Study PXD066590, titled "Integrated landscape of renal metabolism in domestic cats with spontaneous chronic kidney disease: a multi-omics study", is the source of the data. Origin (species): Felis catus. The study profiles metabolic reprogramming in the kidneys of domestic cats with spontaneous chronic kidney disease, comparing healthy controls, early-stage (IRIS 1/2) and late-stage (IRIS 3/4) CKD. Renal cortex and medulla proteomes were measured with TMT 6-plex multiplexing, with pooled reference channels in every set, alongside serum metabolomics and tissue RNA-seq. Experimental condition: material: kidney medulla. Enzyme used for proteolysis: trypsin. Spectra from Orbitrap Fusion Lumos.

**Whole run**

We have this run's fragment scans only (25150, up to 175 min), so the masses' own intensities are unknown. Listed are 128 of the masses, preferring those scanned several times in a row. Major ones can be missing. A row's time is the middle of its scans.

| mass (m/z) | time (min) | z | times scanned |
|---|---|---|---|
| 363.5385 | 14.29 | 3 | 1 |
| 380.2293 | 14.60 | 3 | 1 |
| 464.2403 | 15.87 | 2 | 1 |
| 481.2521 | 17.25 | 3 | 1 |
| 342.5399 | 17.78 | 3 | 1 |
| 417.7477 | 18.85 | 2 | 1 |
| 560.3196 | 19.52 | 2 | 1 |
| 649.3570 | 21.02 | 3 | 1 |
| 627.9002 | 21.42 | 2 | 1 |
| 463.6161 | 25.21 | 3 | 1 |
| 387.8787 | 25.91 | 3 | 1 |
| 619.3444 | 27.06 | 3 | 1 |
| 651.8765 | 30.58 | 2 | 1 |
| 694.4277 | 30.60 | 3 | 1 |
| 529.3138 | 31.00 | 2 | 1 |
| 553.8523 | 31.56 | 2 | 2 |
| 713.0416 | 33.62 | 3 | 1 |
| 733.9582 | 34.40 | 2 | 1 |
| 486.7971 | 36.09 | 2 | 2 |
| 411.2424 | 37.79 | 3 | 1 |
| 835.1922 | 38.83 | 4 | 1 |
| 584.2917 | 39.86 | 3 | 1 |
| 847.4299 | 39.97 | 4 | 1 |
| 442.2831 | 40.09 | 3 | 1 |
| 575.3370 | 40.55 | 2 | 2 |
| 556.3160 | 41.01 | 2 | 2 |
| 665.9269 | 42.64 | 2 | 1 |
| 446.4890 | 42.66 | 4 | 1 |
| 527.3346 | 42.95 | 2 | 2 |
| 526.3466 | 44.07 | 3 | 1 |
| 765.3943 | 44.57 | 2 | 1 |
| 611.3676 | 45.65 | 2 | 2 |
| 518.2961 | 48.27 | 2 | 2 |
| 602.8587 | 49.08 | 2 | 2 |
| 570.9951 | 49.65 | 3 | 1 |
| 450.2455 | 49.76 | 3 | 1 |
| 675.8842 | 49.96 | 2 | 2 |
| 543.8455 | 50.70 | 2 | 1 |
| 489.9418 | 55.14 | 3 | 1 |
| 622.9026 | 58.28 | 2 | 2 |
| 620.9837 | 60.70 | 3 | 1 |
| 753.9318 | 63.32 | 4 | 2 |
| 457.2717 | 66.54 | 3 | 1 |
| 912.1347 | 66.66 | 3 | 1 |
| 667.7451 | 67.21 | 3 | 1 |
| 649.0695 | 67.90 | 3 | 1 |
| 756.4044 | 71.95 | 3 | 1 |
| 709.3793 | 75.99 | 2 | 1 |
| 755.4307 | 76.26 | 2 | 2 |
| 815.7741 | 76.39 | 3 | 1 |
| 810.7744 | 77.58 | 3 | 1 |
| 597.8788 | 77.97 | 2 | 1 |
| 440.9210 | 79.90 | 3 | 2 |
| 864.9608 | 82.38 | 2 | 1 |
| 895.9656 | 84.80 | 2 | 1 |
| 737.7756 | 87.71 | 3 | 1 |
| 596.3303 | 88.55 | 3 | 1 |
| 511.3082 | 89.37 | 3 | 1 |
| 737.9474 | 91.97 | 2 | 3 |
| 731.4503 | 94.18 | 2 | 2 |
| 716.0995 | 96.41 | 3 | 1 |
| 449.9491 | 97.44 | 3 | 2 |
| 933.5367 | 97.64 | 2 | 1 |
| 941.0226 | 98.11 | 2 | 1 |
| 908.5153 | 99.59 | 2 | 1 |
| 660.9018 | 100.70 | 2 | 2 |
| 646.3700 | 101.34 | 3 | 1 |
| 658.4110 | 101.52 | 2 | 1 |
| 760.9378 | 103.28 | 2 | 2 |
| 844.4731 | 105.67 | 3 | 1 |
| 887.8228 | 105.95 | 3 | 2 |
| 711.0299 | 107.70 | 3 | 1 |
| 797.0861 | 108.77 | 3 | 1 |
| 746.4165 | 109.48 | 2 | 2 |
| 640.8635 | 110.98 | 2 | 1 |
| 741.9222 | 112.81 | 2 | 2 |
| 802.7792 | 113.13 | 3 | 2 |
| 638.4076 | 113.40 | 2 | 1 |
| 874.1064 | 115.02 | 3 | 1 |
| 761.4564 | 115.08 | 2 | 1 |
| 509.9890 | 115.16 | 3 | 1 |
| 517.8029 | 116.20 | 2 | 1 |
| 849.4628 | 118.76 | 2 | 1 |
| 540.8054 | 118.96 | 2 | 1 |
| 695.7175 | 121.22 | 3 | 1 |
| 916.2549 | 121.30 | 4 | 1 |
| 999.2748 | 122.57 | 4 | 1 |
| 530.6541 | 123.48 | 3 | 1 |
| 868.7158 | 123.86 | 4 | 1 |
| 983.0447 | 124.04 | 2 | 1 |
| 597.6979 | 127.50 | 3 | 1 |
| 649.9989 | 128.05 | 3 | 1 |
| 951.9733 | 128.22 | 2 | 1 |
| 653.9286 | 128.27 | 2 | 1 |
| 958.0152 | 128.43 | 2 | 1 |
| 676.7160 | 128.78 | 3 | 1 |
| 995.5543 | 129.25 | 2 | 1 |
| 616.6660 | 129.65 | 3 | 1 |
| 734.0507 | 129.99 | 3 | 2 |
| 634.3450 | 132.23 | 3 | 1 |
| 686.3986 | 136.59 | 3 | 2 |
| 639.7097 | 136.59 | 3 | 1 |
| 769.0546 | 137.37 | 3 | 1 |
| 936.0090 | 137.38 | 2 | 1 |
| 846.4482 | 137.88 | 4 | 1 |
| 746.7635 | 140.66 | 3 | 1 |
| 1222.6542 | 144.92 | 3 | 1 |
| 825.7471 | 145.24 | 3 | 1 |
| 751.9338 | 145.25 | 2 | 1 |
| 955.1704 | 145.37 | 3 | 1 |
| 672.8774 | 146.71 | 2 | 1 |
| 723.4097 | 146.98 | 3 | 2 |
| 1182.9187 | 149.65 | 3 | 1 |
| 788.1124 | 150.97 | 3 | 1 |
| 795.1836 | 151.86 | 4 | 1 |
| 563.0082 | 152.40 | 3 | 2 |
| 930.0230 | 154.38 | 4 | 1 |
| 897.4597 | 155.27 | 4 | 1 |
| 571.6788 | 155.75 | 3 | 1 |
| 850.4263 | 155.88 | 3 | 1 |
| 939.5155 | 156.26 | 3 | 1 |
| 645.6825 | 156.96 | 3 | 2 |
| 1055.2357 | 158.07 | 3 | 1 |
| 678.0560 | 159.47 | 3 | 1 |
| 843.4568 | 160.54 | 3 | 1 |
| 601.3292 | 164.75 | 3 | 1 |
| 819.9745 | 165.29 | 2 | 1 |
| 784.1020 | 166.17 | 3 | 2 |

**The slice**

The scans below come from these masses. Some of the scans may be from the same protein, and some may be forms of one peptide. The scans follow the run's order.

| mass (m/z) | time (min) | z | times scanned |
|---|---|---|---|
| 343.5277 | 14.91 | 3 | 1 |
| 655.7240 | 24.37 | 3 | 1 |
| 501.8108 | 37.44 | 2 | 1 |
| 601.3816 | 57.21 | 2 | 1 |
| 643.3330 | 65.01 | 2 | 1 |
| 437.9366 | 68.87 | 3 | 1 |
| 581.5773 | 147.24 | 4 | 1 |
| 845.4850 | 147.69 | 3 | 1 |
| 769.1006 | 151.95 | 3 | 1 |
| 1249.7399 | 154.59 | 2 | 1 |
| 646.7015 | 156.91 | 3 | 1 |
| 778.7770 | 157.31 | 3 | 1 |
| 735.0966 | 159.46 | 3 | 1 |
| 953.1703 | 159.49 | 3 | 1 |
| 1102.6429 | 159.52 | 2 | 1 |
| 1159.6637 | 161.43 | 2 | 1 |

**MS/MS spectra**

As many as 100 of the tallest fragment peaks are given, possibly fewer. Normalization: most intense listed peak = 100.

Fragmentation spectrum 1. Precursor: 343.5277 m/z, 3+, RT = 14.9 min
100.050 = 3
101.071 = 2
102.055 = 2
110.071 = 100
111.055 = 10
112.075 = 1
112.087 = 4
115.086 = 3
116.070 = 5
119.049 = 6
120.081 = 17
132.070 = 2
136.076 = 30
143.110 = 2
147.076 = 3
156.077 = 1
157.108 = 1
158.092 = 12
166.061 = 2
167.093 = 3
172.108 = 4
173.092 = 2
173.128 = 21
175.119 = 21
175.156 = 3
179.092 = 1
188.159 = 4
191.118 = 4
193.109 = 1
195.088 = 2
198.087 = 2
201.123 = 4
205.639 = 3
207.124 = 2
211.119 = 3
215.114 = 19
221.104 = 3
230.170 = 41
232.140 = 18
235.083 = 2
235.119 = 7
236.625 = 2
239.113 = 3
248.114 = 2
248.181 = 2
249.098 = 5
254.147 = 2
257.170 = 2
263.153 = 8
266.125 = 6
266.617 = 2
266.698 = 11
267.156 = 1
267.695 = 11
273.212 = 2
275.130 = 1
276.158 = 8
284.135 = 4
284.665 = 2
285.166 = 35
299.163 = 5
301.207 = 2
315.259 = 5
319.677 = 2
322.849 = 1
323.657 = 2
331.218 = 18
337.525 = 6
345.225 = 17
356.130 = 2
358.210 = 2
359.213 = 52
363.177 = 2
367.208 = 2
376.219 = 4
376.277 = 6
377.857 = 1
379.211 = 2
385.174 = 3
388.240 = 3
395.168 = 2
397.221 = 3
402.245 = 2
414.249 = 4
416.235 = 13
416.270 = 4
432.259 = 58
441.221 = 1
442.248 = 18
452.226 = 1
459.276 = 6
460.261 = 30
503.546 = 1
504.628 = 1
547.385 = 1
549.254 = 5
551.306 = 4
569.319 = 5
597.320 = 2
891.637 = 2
Peptide candidates:
1) [TMT6plex]-ETHSIGR (0.99)
Source protein: Chromosome 11 open reading frame 54 (CD1H11orf54, A0ABI7XIT2)
Peak assignments:
102.055 imm. E
110.071 imm. H
112.087 imm. R-NH3
157.108 y1-H2O
158.092 y1-NH3
173.128 internal SI-CO
175.119 y1
201.123 internal SI
211.119 internal TH-CO
215.114 y2-NH3
221.104 internal TH-H2O
230.170 intact tag
232.140 y2
239.113 internal TH
276.158 y5-H2O++
285.166 y5++
299.163 b3++
331.218 a1
337.525 p-H2O+++
345.225 y3
359.213 b1
414.249 y4-H2O
432.259 y4
442.248 b2-H2O
460.261 b2
551.306 y5-H2O
569.319 y5
597.320 b3

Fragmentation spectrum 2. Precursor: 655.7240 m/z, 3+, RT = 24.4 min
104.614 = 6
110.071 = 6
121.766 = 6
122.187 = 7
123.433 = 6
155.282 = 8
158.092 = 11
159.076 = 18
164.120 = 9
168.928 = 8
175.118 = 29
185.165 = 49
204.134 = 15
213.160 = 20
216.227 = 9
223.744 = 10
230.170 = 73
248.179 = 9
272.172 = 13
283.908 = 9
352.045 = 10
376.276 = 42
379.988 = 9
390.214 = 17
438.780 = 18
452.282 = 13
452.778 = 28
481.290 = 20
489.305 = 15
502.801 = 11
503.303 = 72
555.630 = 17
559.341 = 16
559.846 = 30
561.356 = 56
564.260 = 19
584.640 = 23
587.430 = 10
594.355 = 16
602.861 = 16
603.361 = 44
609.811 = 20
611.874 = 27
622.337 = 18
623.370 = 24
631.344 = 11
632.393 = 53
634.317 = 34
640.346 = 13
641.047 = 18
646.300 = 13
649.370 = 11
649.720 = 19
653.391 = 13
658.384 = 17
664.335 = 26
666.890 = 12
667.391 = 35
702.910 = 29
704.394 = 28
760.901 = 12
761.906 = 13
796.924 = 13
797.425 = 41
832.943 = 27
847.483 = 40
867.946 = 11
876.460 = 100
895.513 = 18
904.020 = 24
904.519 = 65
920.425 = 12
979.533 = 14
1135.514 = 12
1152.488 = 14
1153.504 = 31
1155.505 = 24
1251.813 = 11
Peptide candidates:
1) [TMT6plex]-K[TMT6plex]TSETLSQAGQK[TMT6plex] (0.99)
Source protein: Tumor protein D52 (TPD52, A0ABI7W8N9)
Peak assignments:
230.170 intact tag
376.276 y1
452.778 b4++
503.303 b5++
559.846 b6++
561.356 y3
587.430 b1
594.355 b7-H2O++
603.361 b7++
632.393 y4
649.720 p-H2O+++
658.384 b8-H2O++
667.391 b8++
702.910 b9++
847.483 y6

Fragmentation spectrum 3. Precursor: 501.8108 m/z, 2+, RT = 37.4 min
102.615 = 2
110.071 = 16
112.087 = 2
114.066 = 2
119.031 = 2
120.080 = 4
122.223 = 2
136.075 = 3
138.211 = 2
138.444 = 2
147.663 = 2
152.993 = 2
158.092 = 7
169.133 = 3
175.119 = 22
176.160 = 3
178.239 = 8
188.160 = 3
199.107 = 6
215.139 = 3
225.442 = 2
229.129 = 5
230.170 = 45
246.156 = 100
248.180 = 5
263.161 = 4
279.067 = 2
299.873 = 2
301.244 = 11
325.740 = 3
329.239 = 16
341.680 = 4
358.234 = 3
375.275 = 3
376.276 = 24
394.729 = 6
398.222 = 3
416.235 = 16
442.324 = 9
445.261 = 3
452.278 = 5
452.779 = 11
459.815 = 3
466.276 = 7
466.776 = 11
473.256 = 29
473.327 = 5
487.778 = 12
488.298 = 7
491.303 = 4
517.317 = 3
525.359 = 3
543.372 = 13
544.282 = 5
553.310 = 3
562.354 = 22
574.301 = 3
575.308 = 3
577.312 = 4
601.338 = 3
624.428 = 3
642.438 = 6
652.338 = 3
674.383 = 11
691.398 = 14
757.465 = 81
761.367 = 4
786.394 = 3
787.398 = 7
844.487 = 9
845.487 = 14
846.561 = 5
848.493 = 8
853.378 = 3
Peptide candidates:
1) [TMT6plex]-VLTVDAR (0.98)
Source protein: sn-1-specific diacylglycerol lipase ABHD11 (ABHD11, A0ABI8A0M6)
Peak assignments:
112.087 imm. R-NH3
158.092 y1-NH3
175.119 y1
215.139 internal LT
229.129 y2-NH3
230.170 intact tag
246.156 y2
301.244 a1
329.239 b1
442.324 b2
525.359 b3-H2O
543.372 b3
624.428 b4-H2O
642.438 b4
674.383 y6
757.465 b5

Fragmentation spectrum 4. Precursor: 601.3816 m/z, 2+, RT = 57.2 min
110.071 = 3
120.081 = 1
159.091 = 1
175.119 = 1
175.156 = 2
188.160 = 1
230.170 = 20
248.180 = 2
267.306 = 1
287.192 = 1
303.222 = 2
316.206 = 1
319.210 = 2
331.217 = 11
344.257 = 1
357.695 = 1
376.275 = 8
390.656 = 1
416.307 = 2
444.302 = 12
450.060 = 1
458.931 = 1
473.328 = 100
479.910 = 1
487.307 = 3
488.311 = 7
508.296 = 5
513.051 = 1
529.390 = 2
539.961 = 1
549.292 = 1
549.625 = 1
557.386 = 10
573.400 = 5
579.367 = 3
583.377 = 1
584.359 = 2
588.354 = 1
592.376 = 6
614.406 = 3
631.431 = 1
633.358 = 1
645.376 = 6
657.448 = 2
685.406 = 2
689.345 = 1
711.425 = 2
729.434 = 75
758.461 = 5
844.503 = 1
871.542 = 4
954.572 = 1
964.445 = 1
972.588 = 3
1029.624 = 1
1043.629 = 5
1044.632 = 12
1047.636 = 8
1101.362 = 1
Peptide candidates:
1) [TMT6plex]-TLLGDPK[TMT6plex] (0.99)
Source protein: Glutathione hydrolase (GGT1, A0ABI7Z0N0)
Peak assignments:
230.170 intact tag
303.222 a1
331.217 b1
376.275 y1
416.307 a2
444.302 b2
473.328 y2
529.390 a3
557.386 b3
588.354 y3
592.376 p-H2O++
614.406 b4
645.376 y4
711.425 b5-H2O
729.434 b5
758.461 y5
871.542 y6

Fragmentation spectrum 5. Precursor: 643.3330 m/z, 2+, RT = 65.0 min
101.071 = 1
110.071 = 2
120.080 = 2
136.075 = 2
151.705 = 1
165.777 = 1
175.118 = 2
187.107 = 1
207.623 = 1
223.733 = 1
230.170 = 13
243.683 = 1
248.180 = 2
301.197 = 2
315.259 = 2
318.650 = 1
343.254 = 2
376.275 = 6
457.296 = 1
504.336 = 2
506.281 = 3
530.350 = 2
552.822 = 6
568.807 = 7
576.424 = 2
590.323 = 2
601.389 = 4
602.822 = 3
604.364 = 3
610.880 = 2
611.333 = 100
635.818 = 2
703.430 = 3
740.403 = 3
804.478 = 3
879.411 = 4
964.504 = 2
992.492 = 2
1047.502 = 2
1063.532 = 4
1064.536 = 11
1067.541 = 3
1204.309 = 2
Peptide candidates:
1) [TMT6plex]-LNFVTC[Carbamidomethyl]M[Oxidation]R (0.90)
Source protein: Chromosome 11 open reading frame 54 (CD1H11orf54, A0ABI7XIT2)
Peak assignments:
120.080 imm. F
175.118 y1
230.170 intact tag
315.259 a1
343.254 b1
457.296 b2
604.364 b3
611.333 p-CH4SO++
703.430 b4
804.478 b5
879.411 y7-CH4SO
964.504 b6

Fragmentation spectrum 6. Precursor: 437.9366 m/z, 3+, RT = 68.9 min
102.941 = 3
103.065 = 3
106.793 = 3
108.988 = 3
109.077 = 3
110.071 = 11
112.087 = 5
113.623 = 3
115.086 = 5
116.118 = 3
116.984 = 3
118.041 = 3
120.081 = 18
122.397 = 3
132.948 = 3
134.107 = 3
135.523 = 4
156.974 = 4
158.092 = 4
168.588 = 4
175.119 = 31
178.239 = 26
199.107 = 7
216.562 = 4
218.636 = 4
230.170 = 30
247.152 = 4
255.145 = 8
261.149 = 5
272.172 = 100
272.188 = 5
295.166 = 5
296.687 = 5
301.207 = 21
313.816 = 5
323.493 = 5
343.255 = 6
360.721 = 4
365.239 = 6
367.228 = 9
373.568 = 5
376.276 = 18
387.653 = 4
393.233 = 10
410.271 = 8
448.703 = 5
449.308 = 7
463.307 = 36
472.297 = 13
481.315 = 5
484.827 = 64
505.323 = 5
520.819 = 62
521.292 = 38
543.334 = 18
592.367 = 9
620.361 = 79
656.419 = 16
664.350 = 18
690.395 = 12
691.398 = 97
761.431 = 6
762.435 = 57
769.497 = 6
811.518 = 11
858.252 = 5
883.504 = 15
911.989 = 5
Peptide candidates:
1) [TMT6plex]-LEALIRDPR (0.99)
Source protein: Rho-associated protein kinase 2 (ROCK2, A0ABI7XUY4)
Peak assignments:
112.087 imm. R-NH3
158.092 y1-NH3
175.119 y1
230.170 intact tag
255.145 y2-NH3
272.172 y2
343.255 b1
463.307 b6++
472.297 b2
520.819 b7++
543.334 b3
656.419 b4
769.497 b5

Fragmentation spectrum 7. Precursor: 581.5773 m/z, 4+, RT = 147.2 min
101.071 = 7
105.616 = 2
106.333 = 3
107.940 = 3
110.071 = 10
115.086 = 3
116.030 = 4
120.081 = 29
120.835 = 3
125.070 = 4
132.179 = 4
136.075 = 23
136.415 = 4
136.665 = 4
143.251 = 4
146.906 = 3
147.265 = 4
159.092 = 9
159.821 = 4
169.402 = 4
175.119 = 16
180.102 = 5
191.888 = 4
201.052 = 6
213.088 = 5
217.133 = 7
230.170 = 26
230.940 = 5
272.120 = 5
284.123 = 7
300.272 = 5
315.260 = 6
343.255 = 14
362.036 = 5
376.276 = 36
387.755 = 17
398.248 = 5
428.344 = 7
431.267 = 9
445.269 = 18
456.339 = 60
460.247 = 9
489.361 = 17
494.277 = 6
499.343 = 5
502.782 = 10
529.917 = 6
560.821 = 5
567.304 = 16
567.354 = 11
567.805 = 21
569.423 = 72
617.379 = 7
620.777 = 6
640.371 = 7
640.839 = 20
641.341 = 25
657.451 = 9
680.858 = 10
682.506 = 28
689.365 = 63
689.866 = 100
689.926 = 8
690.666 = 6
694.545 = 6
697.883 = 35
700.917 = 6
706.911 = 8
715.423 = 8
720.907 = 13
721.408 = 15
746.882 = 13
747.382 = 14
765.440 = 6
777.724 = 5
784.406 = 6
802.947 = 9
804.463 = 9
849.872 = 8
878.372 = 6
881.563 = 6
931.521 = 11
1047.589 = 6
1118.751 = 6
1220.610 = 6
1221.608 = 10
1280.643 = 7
Peptide candidates:
1) [TMT6plex]-LIILM[Oxidation]DPFEDDLK[TMT6plex]ER at M+2 (0.99)
Source protein: Long-chain-fatty-acid--CoA ligase (ACSL5, A0ABI7W132)
Peak assignments:
120.081 imm. F
175.119 y1
230.170 intact tag
315.260 a1
343.255 b1
387.755 y4++
428.344 a2
445.269 y5++
456.339 b2
502.782 y6++
567.304 y7++
567.805 y7++ iso1
569.423 b3
640.839 y8++
641.341 y8++ iso1
682.506 b4
689.365 y9++
689.866 y9++ iso1
715.423 internal DLK[TMT6plex]E
746.882 y10++
747.382 y10++ iso1

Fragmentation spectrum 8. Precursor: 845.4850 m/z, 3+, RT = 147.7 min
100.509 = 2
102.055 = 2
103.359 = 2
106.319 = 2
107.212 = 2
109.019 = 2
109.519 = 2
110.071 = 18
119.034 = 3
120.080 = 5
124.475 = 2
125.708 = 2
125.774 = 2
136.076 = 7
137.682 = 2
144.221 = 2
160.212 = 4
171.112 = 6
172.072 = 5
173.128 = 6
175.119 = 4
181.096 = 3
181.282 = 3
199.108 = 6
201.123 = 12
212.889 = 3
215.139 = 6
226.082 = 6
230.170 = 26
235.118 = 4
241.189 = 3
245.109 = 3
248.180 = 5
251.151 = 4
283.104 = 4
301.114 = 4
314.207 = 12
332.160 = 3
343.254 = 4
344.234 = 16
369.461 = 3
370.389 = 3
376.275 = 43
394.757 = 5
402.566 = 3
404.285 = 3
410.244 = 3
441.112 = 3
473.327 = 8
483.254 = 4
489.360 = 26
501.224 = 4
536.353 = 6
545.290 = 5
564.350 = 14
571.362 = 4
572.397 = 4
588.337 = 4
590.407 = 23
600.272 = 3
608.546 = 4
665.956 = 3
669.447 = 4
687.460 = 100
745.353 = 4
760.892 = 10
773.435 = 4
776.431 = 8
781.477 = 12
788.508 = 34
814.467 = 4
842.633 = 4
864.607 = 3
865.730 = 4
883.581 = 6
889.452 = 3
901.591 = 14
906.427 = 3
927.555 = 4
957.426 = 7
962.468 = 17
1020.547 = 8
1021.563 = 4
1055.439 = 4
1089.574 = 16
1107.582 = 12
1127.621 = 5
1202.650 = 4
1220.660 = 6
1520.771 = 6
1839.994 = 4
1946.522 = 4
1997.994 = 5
Peptide candidates:
1) SILLHPDPFSIENGLLTPTLK[TMT6plex] (0.99)
Source protein: Long-chain-fatty-acid--CoA ligase (ACSL5, A0ABI7W132)
Peak assignments:
102.055 imm. E
110.071 imm. H
120.080 imm. F
171.112 internal GL
172.072 internal NG
173.128 a2
181.096 internal TP-H2O
199.108 internal TP
201.123 b2
215.139 internal LT
230.170 intact tag
235.118 internal HP
251.151 internal LH
283.104 internal ENG-H2O
301.114 internal ENG
314.207 b3
332.160 internal PFS
344.234 y4++
376.275 y1
394.757 y5++
489.360 y2
536.353 y8++
545.290 b10-H2O++
564.350 b5
572.397 y3-H2O
590.407 y3
669.447 y4-H2O
687.460 y4
760.892 b14++
776.431 b7
788.508 y5
883.581 y6-H2O
901.591 y6
1020.547 b9
1089.574 b10-H2O
1107.582 b10
1202.650 b11-H2O
1220.660 b11
1520.771 b14

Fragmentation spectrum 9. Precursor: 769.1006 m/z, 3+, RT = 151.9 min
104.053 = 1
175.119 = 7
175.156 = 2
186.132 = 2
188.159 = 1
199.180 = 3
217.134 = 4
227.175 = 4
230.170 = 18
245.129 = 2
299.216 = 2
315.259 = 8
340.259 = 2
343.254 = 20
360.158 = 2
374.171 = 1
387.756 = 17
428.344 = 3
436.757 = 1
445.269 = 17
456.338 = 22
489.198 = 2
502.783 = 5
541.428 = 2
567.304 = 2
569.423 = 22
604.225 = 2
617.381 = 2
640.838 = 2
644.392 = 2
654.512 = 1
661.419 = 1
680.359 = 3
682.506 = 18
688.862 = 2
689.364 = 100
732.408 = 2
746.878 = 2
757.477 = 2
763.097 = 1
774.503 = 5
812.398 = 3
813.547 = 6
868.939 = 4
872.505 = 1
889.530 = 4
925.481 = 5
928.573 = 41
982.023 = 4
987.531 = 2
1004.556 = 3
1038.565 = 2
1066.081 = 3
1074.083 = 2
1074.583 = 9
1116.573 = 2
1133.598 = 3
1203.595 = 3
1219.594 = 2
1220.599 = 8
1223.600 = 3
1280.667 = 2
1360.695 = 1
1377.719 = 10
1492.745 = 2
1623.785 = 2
Peptide candidates:
1) [TMT6plex]-LIILMDPFEDDLK[TMT6plex]ER (0.99)
Source protein: Long-chain-fatty-acid--CoA ligase (ACSL5, A0ABI7W132)
Peak assignments:
104.053 imm. M
175.119 y1
199.180 internal II-CO
217.134 internal PF-CO
227.175 internal II
230.170 intact tag
245.129 internal PF
315.259 a1
340.259 internal IIL
343.254 b1
360.158 internal LMD
374.171 internal PFE
387.756 y4++
428.344 a2
436.757 y5-NH3++
445.269 y5++
456.338 b2
489.198 internal DPFE
502.783 y6++
541.428 a3
567.304 y7++
569.423 b3
604.225 internal PFEDD
640.838 y8++
644.392 y3-NH3
654.512 a4
661.419 y3
680.359 y9-H2O++
682.506 b4
689.364 y9++
746.878 y10++
757.477 y4-NH3
763.097 p-H2O+++
774.503 y4
812.398 y11++
813.547 b5
868.939 y12++
872.505 y5-NH3
889.530 y5
925.481 y13++
928.573 b6
982.023 y14++
987.531 y6-NH3
1004.556 y6
1116.573 y7-NH3
1133.598 y7
1280.667 y8
1360.695 y9-NH3
1377.719 y9
1492.745 y10
1623.785 y11

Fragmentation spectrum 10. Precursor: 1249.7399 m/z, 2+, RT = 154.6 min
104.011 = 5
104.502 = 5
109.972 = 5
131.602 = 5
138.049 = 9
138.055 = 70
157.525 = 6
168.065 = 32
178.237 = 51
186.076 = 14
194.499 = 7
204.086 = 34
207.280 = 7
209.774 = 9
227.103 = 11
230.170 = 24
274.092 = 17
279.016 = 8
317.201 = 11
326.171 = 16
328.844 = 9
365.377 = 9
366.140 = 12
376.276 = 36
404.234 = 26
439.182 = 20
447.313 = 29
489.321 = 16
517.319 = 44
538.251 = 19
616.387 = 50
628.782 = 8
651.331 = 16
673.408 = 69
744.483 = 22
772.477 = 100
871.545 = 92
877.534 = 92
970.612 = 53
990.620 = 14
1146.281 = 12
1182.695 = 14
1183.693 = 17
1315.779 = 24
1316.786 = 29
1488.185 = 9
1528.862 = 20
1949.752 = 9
Peptide candidates:
1) [TMT6plex]-SSLVGVVVPDPEVLPSFVAK[TMT6plex] at M+1 (0.99)
Source protein: Long-chain-fatty-acid--CoA ligase (ACSL5, A0ABI7W132)
Peak assignments:
227.103 internal PE
230.170 intact tag
317.201 b1
326.171 internal PEV
376.276 y1
404.234 b2
439.182 internal PDPE
447.313 y2
489.321 a3
517.319 b3
538.251 internal PDPEV
616.387 b4
651.331 internal PDPEVL
673.408 b5
744.483 a6
772.477 b6
871.545 b7
877.534 y6
970.612 b8
990.620 y7
1182.695 b10
1183.693 b10 iso1
1315.779 y10
1316.786 y10 iso1

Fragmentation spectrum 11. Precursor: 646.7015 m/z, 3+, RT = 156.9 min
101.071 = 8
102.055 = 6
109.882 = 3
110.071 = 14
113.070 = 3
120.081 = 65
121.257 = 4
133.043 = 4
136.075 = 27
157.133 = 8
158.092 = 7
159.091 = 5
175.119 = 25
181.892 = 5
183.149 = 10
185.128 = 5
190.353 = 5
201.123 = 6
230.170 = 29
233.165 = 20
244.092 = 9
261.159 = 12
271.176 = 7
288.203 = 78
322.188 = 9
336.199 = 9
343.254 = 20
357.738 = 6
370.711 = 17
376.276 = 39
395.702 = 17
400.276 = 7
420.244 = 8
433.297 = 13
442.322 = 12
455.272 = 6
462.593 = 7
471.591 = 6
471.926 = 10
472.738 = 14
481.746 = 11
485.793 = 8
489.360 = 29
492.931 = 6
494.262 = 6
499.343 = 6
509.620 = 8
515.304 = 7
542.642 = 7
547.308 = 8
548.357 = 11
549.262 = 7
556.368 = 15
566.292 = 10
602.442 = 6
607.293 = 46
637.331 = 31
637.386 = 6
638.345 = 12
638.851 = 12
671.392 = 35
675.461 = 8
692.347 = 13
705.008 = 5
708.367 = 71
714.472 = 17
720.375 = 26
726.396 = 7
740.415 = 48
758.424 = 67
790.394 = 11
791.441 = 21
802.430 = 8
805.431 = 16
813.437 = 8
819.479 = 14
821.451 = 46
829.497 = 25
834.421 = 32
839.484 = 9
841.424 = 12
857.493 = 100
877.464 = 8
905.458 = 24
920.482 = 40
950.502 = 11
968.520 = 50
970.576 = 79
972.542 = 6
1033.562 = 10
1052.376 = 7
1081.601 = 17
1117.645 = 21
Peptide candidates:
1) [TMT6plex]-LVNDSVLFLAAYDLR (0.99)
Source protein: C-CAP/cofactor C-like domain-containing protein (TBCC, A0ABI8AFA6)
Peak assignments:
120.081 imm. F
136.075 imm. Y
157.133 internal LA-CO
158.092 y1-NH3
175.119 y1
185.128 internal LA
230.170 intact tag
233.165 internal LF-CO
261.159 internal LF
271.176 y2-NH3
288.203 y2
343.254 b1
442.322 b2
549.262 y4-NH3
556.368 b3
566.292 y4
637.331 y5
671.392 b4
708.367 y6
740.415 b5-H2O
758.424 b5
821.451 y7
829.497 a6
839.484 b6-H2O
857.493 b6
950.502 y8-H2O
968.520 y8
970.576 b7
1081.601 y9
1117.645 b8

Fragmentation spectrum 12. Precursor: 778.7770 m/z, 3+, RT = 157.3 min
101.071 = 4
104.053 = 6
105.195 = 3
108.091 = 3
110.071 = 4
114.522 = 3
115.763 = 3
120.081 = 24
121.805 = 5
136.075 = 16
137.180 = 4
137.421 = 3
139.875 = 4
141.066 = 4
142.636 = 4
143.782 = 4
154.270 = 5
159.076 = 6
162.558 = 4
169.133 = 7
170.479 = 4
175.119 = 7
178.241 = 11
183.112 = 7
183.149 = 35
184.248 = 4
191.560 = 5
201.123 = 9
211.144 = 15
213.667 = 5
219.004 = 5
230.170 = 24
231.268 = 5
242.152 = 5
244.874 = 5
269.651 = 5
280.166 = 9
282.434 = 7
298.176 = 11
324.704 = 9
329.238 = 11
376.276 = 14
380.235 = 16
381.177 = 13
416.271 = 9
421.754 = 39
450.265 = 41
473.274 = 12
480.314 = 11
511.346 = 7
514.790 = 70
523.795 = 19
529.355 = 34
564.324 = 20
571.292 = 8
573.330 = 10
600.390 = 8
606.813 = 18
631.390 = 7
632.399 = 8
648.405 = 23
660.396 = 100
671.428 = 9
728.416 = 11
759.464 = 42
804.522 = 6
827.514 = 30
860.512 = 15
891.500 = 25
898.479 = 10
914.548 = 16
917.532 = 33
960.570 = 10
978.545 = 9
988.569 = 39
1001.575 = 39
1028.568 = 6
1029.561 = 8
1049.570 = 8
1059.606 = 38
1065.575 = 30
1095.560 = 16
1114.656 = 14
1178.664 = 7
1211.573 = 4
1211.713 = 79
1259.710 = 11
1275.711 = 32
Peptide candidates:
1) [TMT6plex]-VSLMVTGAAPISSPVLM[Oxidation]FLR (0.99)
Source protein: Long-chain-fatty-acid--CoA ligase (ACSL5, A0ABI7W132)
Peak assignments:
104.053 imm. M
120.081 imm. F
175.119 y1
230.170 intact tag
280.166 internal PIS-H2O
298.176 internal PIS
329.238 b1
416.271 b2
511.346 b3-H2O
529.355 b3
631.390 y5-CH4SO
632.399 a4
660.396 b4
759.464 b5
827.514 y7-CH4SO
860.512 b6
914.548 y8-CH4SO
917.532 b7
960.570 a8
978.545 y8
988.569 b8
1001.575 y9-CH4SO
1059.606 b9
1065.575 y9
1114.656 y10-CH4SO
1178.664 y10
1211.713 y11-CH4SO
1275.711 y11

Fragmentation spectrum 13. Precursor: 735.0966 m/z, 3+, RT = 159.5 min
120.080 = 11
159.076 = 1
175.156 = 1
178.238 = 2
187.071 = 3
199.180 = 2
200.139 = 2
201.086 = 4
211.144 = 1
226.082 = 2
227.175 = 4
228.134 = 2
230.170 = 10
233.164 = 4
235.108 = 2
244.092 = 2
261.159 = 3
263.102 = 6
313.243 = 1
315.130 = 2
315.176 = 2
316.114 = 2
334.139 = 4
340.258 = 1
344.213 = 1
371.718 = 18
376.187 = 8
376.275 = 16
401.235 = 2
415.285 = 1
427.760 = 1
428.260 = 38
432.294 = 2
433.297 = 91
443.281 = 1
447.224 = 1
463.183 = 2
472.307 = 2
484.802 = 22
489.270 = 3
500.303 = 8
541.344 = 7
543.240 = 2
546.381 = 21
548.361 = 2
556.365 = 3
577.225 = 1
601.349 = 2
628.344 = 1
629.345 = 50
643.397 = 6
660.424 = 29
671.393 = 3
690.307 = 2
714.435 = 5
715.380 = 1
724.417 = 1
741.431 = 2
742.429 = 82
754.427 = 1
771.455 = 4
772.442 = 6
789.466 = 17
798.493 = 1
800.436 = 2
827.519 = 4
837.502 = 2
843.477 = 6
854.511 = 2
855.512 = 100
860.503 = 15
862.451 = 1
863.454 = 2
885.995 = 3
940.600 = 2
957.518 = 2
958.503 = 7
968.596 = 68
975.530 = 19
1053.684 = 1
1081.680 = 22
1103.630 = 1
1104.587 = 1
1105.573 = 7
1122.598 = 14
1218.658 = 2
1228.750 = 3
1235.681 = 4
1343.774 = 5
Peptide candidates:
1) [TMT6plex]-NGVEILLLFDAENLGK[TMT6plex] (0.99)
Source protein: Long-chain-fatty-acid--CoA ligase (ACSL5, A0ABI7W132)
Peak assignments:
120.080 imm. F
159.076 internal DA-CO
187.071 internal DA
199.180 internal IL-CO
200.139 internal NL-CO
201.086 internal AE
226.082 internal EN-H2O
227.175 internal IL
228.134 internal NL
230.170 intact tag
233.164 internal LF-CO
235.108 internal FD-CO
244.092 internal EN
261.159 internal LF
263.102 internal FD
315.130 internal AEN
316.114 internal DAE
334.139 internal FDA
340.258 internal ILL
344.213 b1
376.187 internal LFD
376.275 y1
401.235 b2
415.285 y2-H2O
433.297 y2
447.224 internal LFDA
463.183 internal FDAE
472.307 a3
489.270 internal LLFD
500.303 b3
546.381 y3
601.349 a4
629.345 b4
643.397 y4-NH3
660.424 y4
714.435 a5
724.417 b5-H2O
742.429 b5
771.455 y5-H2O
772.442 y5-NH3
789.466 y5
827.519 a6
837.502 b6-H2O
843.477 y6-NH3
855.512 b6
860.503 y6
940.600 a7
957.518 y7-H2O
958.503 y7-NH3
968.596 b7
975.530 y7
1053.684 a8
1081.680 b8
1104.587 y8-H2O
1105.573 y8-NH3
1122.598 y8
1218.658 y9-NH3
1228.750 b9
1235.681 y9
1343.774 b10

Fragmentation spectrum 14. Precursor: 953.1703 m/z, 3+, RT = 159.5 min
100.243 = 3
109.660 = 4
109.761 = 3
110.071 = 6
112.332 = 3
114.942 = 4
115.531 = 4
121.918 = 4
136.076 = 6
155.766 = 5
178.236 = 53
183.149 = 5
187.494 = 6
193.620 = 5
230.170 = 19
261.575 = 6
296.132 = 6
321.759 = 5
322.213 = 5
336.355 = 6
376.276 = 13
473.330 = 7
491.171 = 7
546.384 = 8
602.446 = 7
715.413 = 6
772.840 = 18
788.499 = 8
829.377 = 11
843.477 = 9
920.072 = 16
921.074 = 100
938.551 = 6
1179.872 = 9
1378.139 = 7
Peptide candidates:
1) [TMT6plex]-LDSNALHC[Carbamidomethyl]DC[Carbamidomethyl]EILWLADLLK[TMT6plex] (0.90)
Source protein: Peroxidasin (PXDN, A0ABI7VQP0)
Peak assignments:
110.071 imm. H
230.170 intact tag
376.276 y1
602.446 y3
772.840 b11++
788.499 y5
829.377 b12++
843.477 b6

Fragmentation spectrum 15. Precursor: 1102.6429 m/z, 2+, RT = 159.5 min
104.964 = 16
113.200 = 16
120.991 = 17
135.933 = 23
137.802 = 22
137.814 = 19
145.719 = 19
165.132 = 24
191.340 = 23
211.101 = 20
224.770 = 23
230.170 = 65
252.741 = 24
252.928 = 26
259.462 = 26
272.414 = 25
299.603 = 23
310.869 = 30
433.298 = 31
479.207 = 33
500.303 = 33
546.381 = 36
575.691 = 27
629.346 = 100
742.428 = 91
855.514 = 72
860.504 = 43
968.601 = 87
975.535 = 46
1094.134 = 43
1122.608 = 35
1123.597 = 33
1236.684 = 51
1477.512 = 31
Peptide candidates:
1) [TMT6plex]-NGVEILLLFDAENLGK[TMT6plex] at M+1 (0.99)
Source protein: Long-chain-fatty-acid--CoA ligase (ACSL5, A0ABI7W132)
Peak assignments:
230.170 intact tag
433.298 y2
500.303 b3
546.381 y3
629.346 b4
742.428 b5
855.514 b6
860.504 y6
968.601 b7
975.535 y7
1122.608 y8

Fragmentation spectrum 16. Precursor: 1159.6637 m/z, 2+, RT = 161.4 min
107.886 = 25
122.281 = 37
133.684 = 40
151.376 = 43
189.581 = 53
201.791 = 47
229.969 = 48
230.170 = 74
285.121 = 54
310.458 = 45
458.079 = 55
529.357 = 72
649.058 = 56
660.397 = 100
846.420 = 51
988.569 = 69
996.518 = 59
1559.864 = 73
Against scan 12, the neutral mass is about 16.00 Da lighter. Shared peaks include scan 12's b3, b4 and b8.
Peptide candidates:
1) [TMT6plex]-VSLMVTGAAPISSPVLMFLR (0.60)
2) something else (0.40)
Source protein: Long-chain-fatty-acid--CoA ligase (ACSL5, A0ABI7W132), if the peptide is right
Peak assignments:
230.170 intact tag
529.357 b3
660.397 b4
988.569 b8
1559.864 y15

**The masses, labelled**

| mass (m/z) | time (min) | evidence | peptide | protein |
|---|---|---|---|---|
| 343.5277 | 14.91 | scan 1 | [TMT6plex]-ETHSIGR | CD1H11orf54 |
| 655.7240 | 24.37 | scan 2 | [TMT6plex]-K[TMT6plex]TSETLSQAGQK[TMT6plex] | TPD52 |
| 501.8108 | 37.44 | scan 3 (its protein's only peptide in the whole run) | [TMT6plex]-VLTVDAR | ABHD11 (rests on one peptide) |
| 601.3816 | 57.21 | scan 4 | [TMT6plex]-TLLGDPK[TMT6plex] | GGT1 |
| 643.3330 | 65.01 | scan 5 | [TMT6plex]-LNFVTC[Carbamidomethyl]M[Oxidation]R | CD1H11orf54 |
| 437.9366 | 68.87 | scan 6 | [TMT6plex]-LEALIRDPR | ROCK2 |
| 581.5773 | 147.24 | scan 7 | [TMT6plex]-LIILM[Oxidation]DPFEDDLK[TMT6plex]ER at M+2 | ACSL5 |
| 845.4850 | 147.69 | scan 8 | SILLHPDPFSIENGLLTPTLK[TMT6plex] | ACSL5 |
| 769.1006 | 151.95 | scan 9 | [TMT6plex]-LIILMDPFEDDLK[TMT6plex]ER | ACSL5 |
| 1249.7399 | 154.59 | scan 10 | [TMT6plex]-SSLVGVVVPDPEVLPSFVAK[TMT6plex] at M+1 | ACSL5 |
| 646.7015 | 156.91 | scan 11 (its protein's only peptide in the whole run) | [TMT6plex]-LVNDSVLFLAAYDLR | TBCC (rests on one peptide) |
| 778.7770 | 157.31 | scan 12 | [TMT6plex]-VSLMVTGAAPISSPVLM[Oxidation]FLR | ACSL5 |
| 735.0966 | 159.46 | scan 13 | [TMT6plex]-NGVEILLLFDAENLGK[TMT6plex] | ACSL5 |
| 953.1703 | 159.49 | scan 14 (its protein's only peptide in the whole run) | [TMT6plex]-LDSNALHC[Carbamidomethyl]DC[Carbamidomethyl]EILWLADLLK[TMT6plex] | PXDN (rests on one peptide) |
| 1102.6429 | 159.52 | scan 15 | [TMT6plex]-NGVEILLLFDAENLGK[TMT6plex] at M+1 | ACSL5 |
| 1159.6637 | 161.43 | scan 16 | [TMT6plex]-VSLMVTGAAPISSPVLMFLR (uncertain) | ACSL5, if the peptide is right |

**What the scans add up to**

- Scans 1 and 5: 2 peptides of Chromosome 11 open reading frame 54 (CD1H11orf54, A0ABI7XIT2). These scans cover residues 165-172 and 291-297 of its 298 residues.
- Scans 7, 8, 9, 10, 12, 13 and 15: 5 peptides of Long-chain-fatty-acid--CoA ligase (ACSL5, A0ABI7W132). These scans cover residues 261-275, 279-294, 466-485, 633-652 and 693-713 of its 736 residues. Scan 16 may belong here too.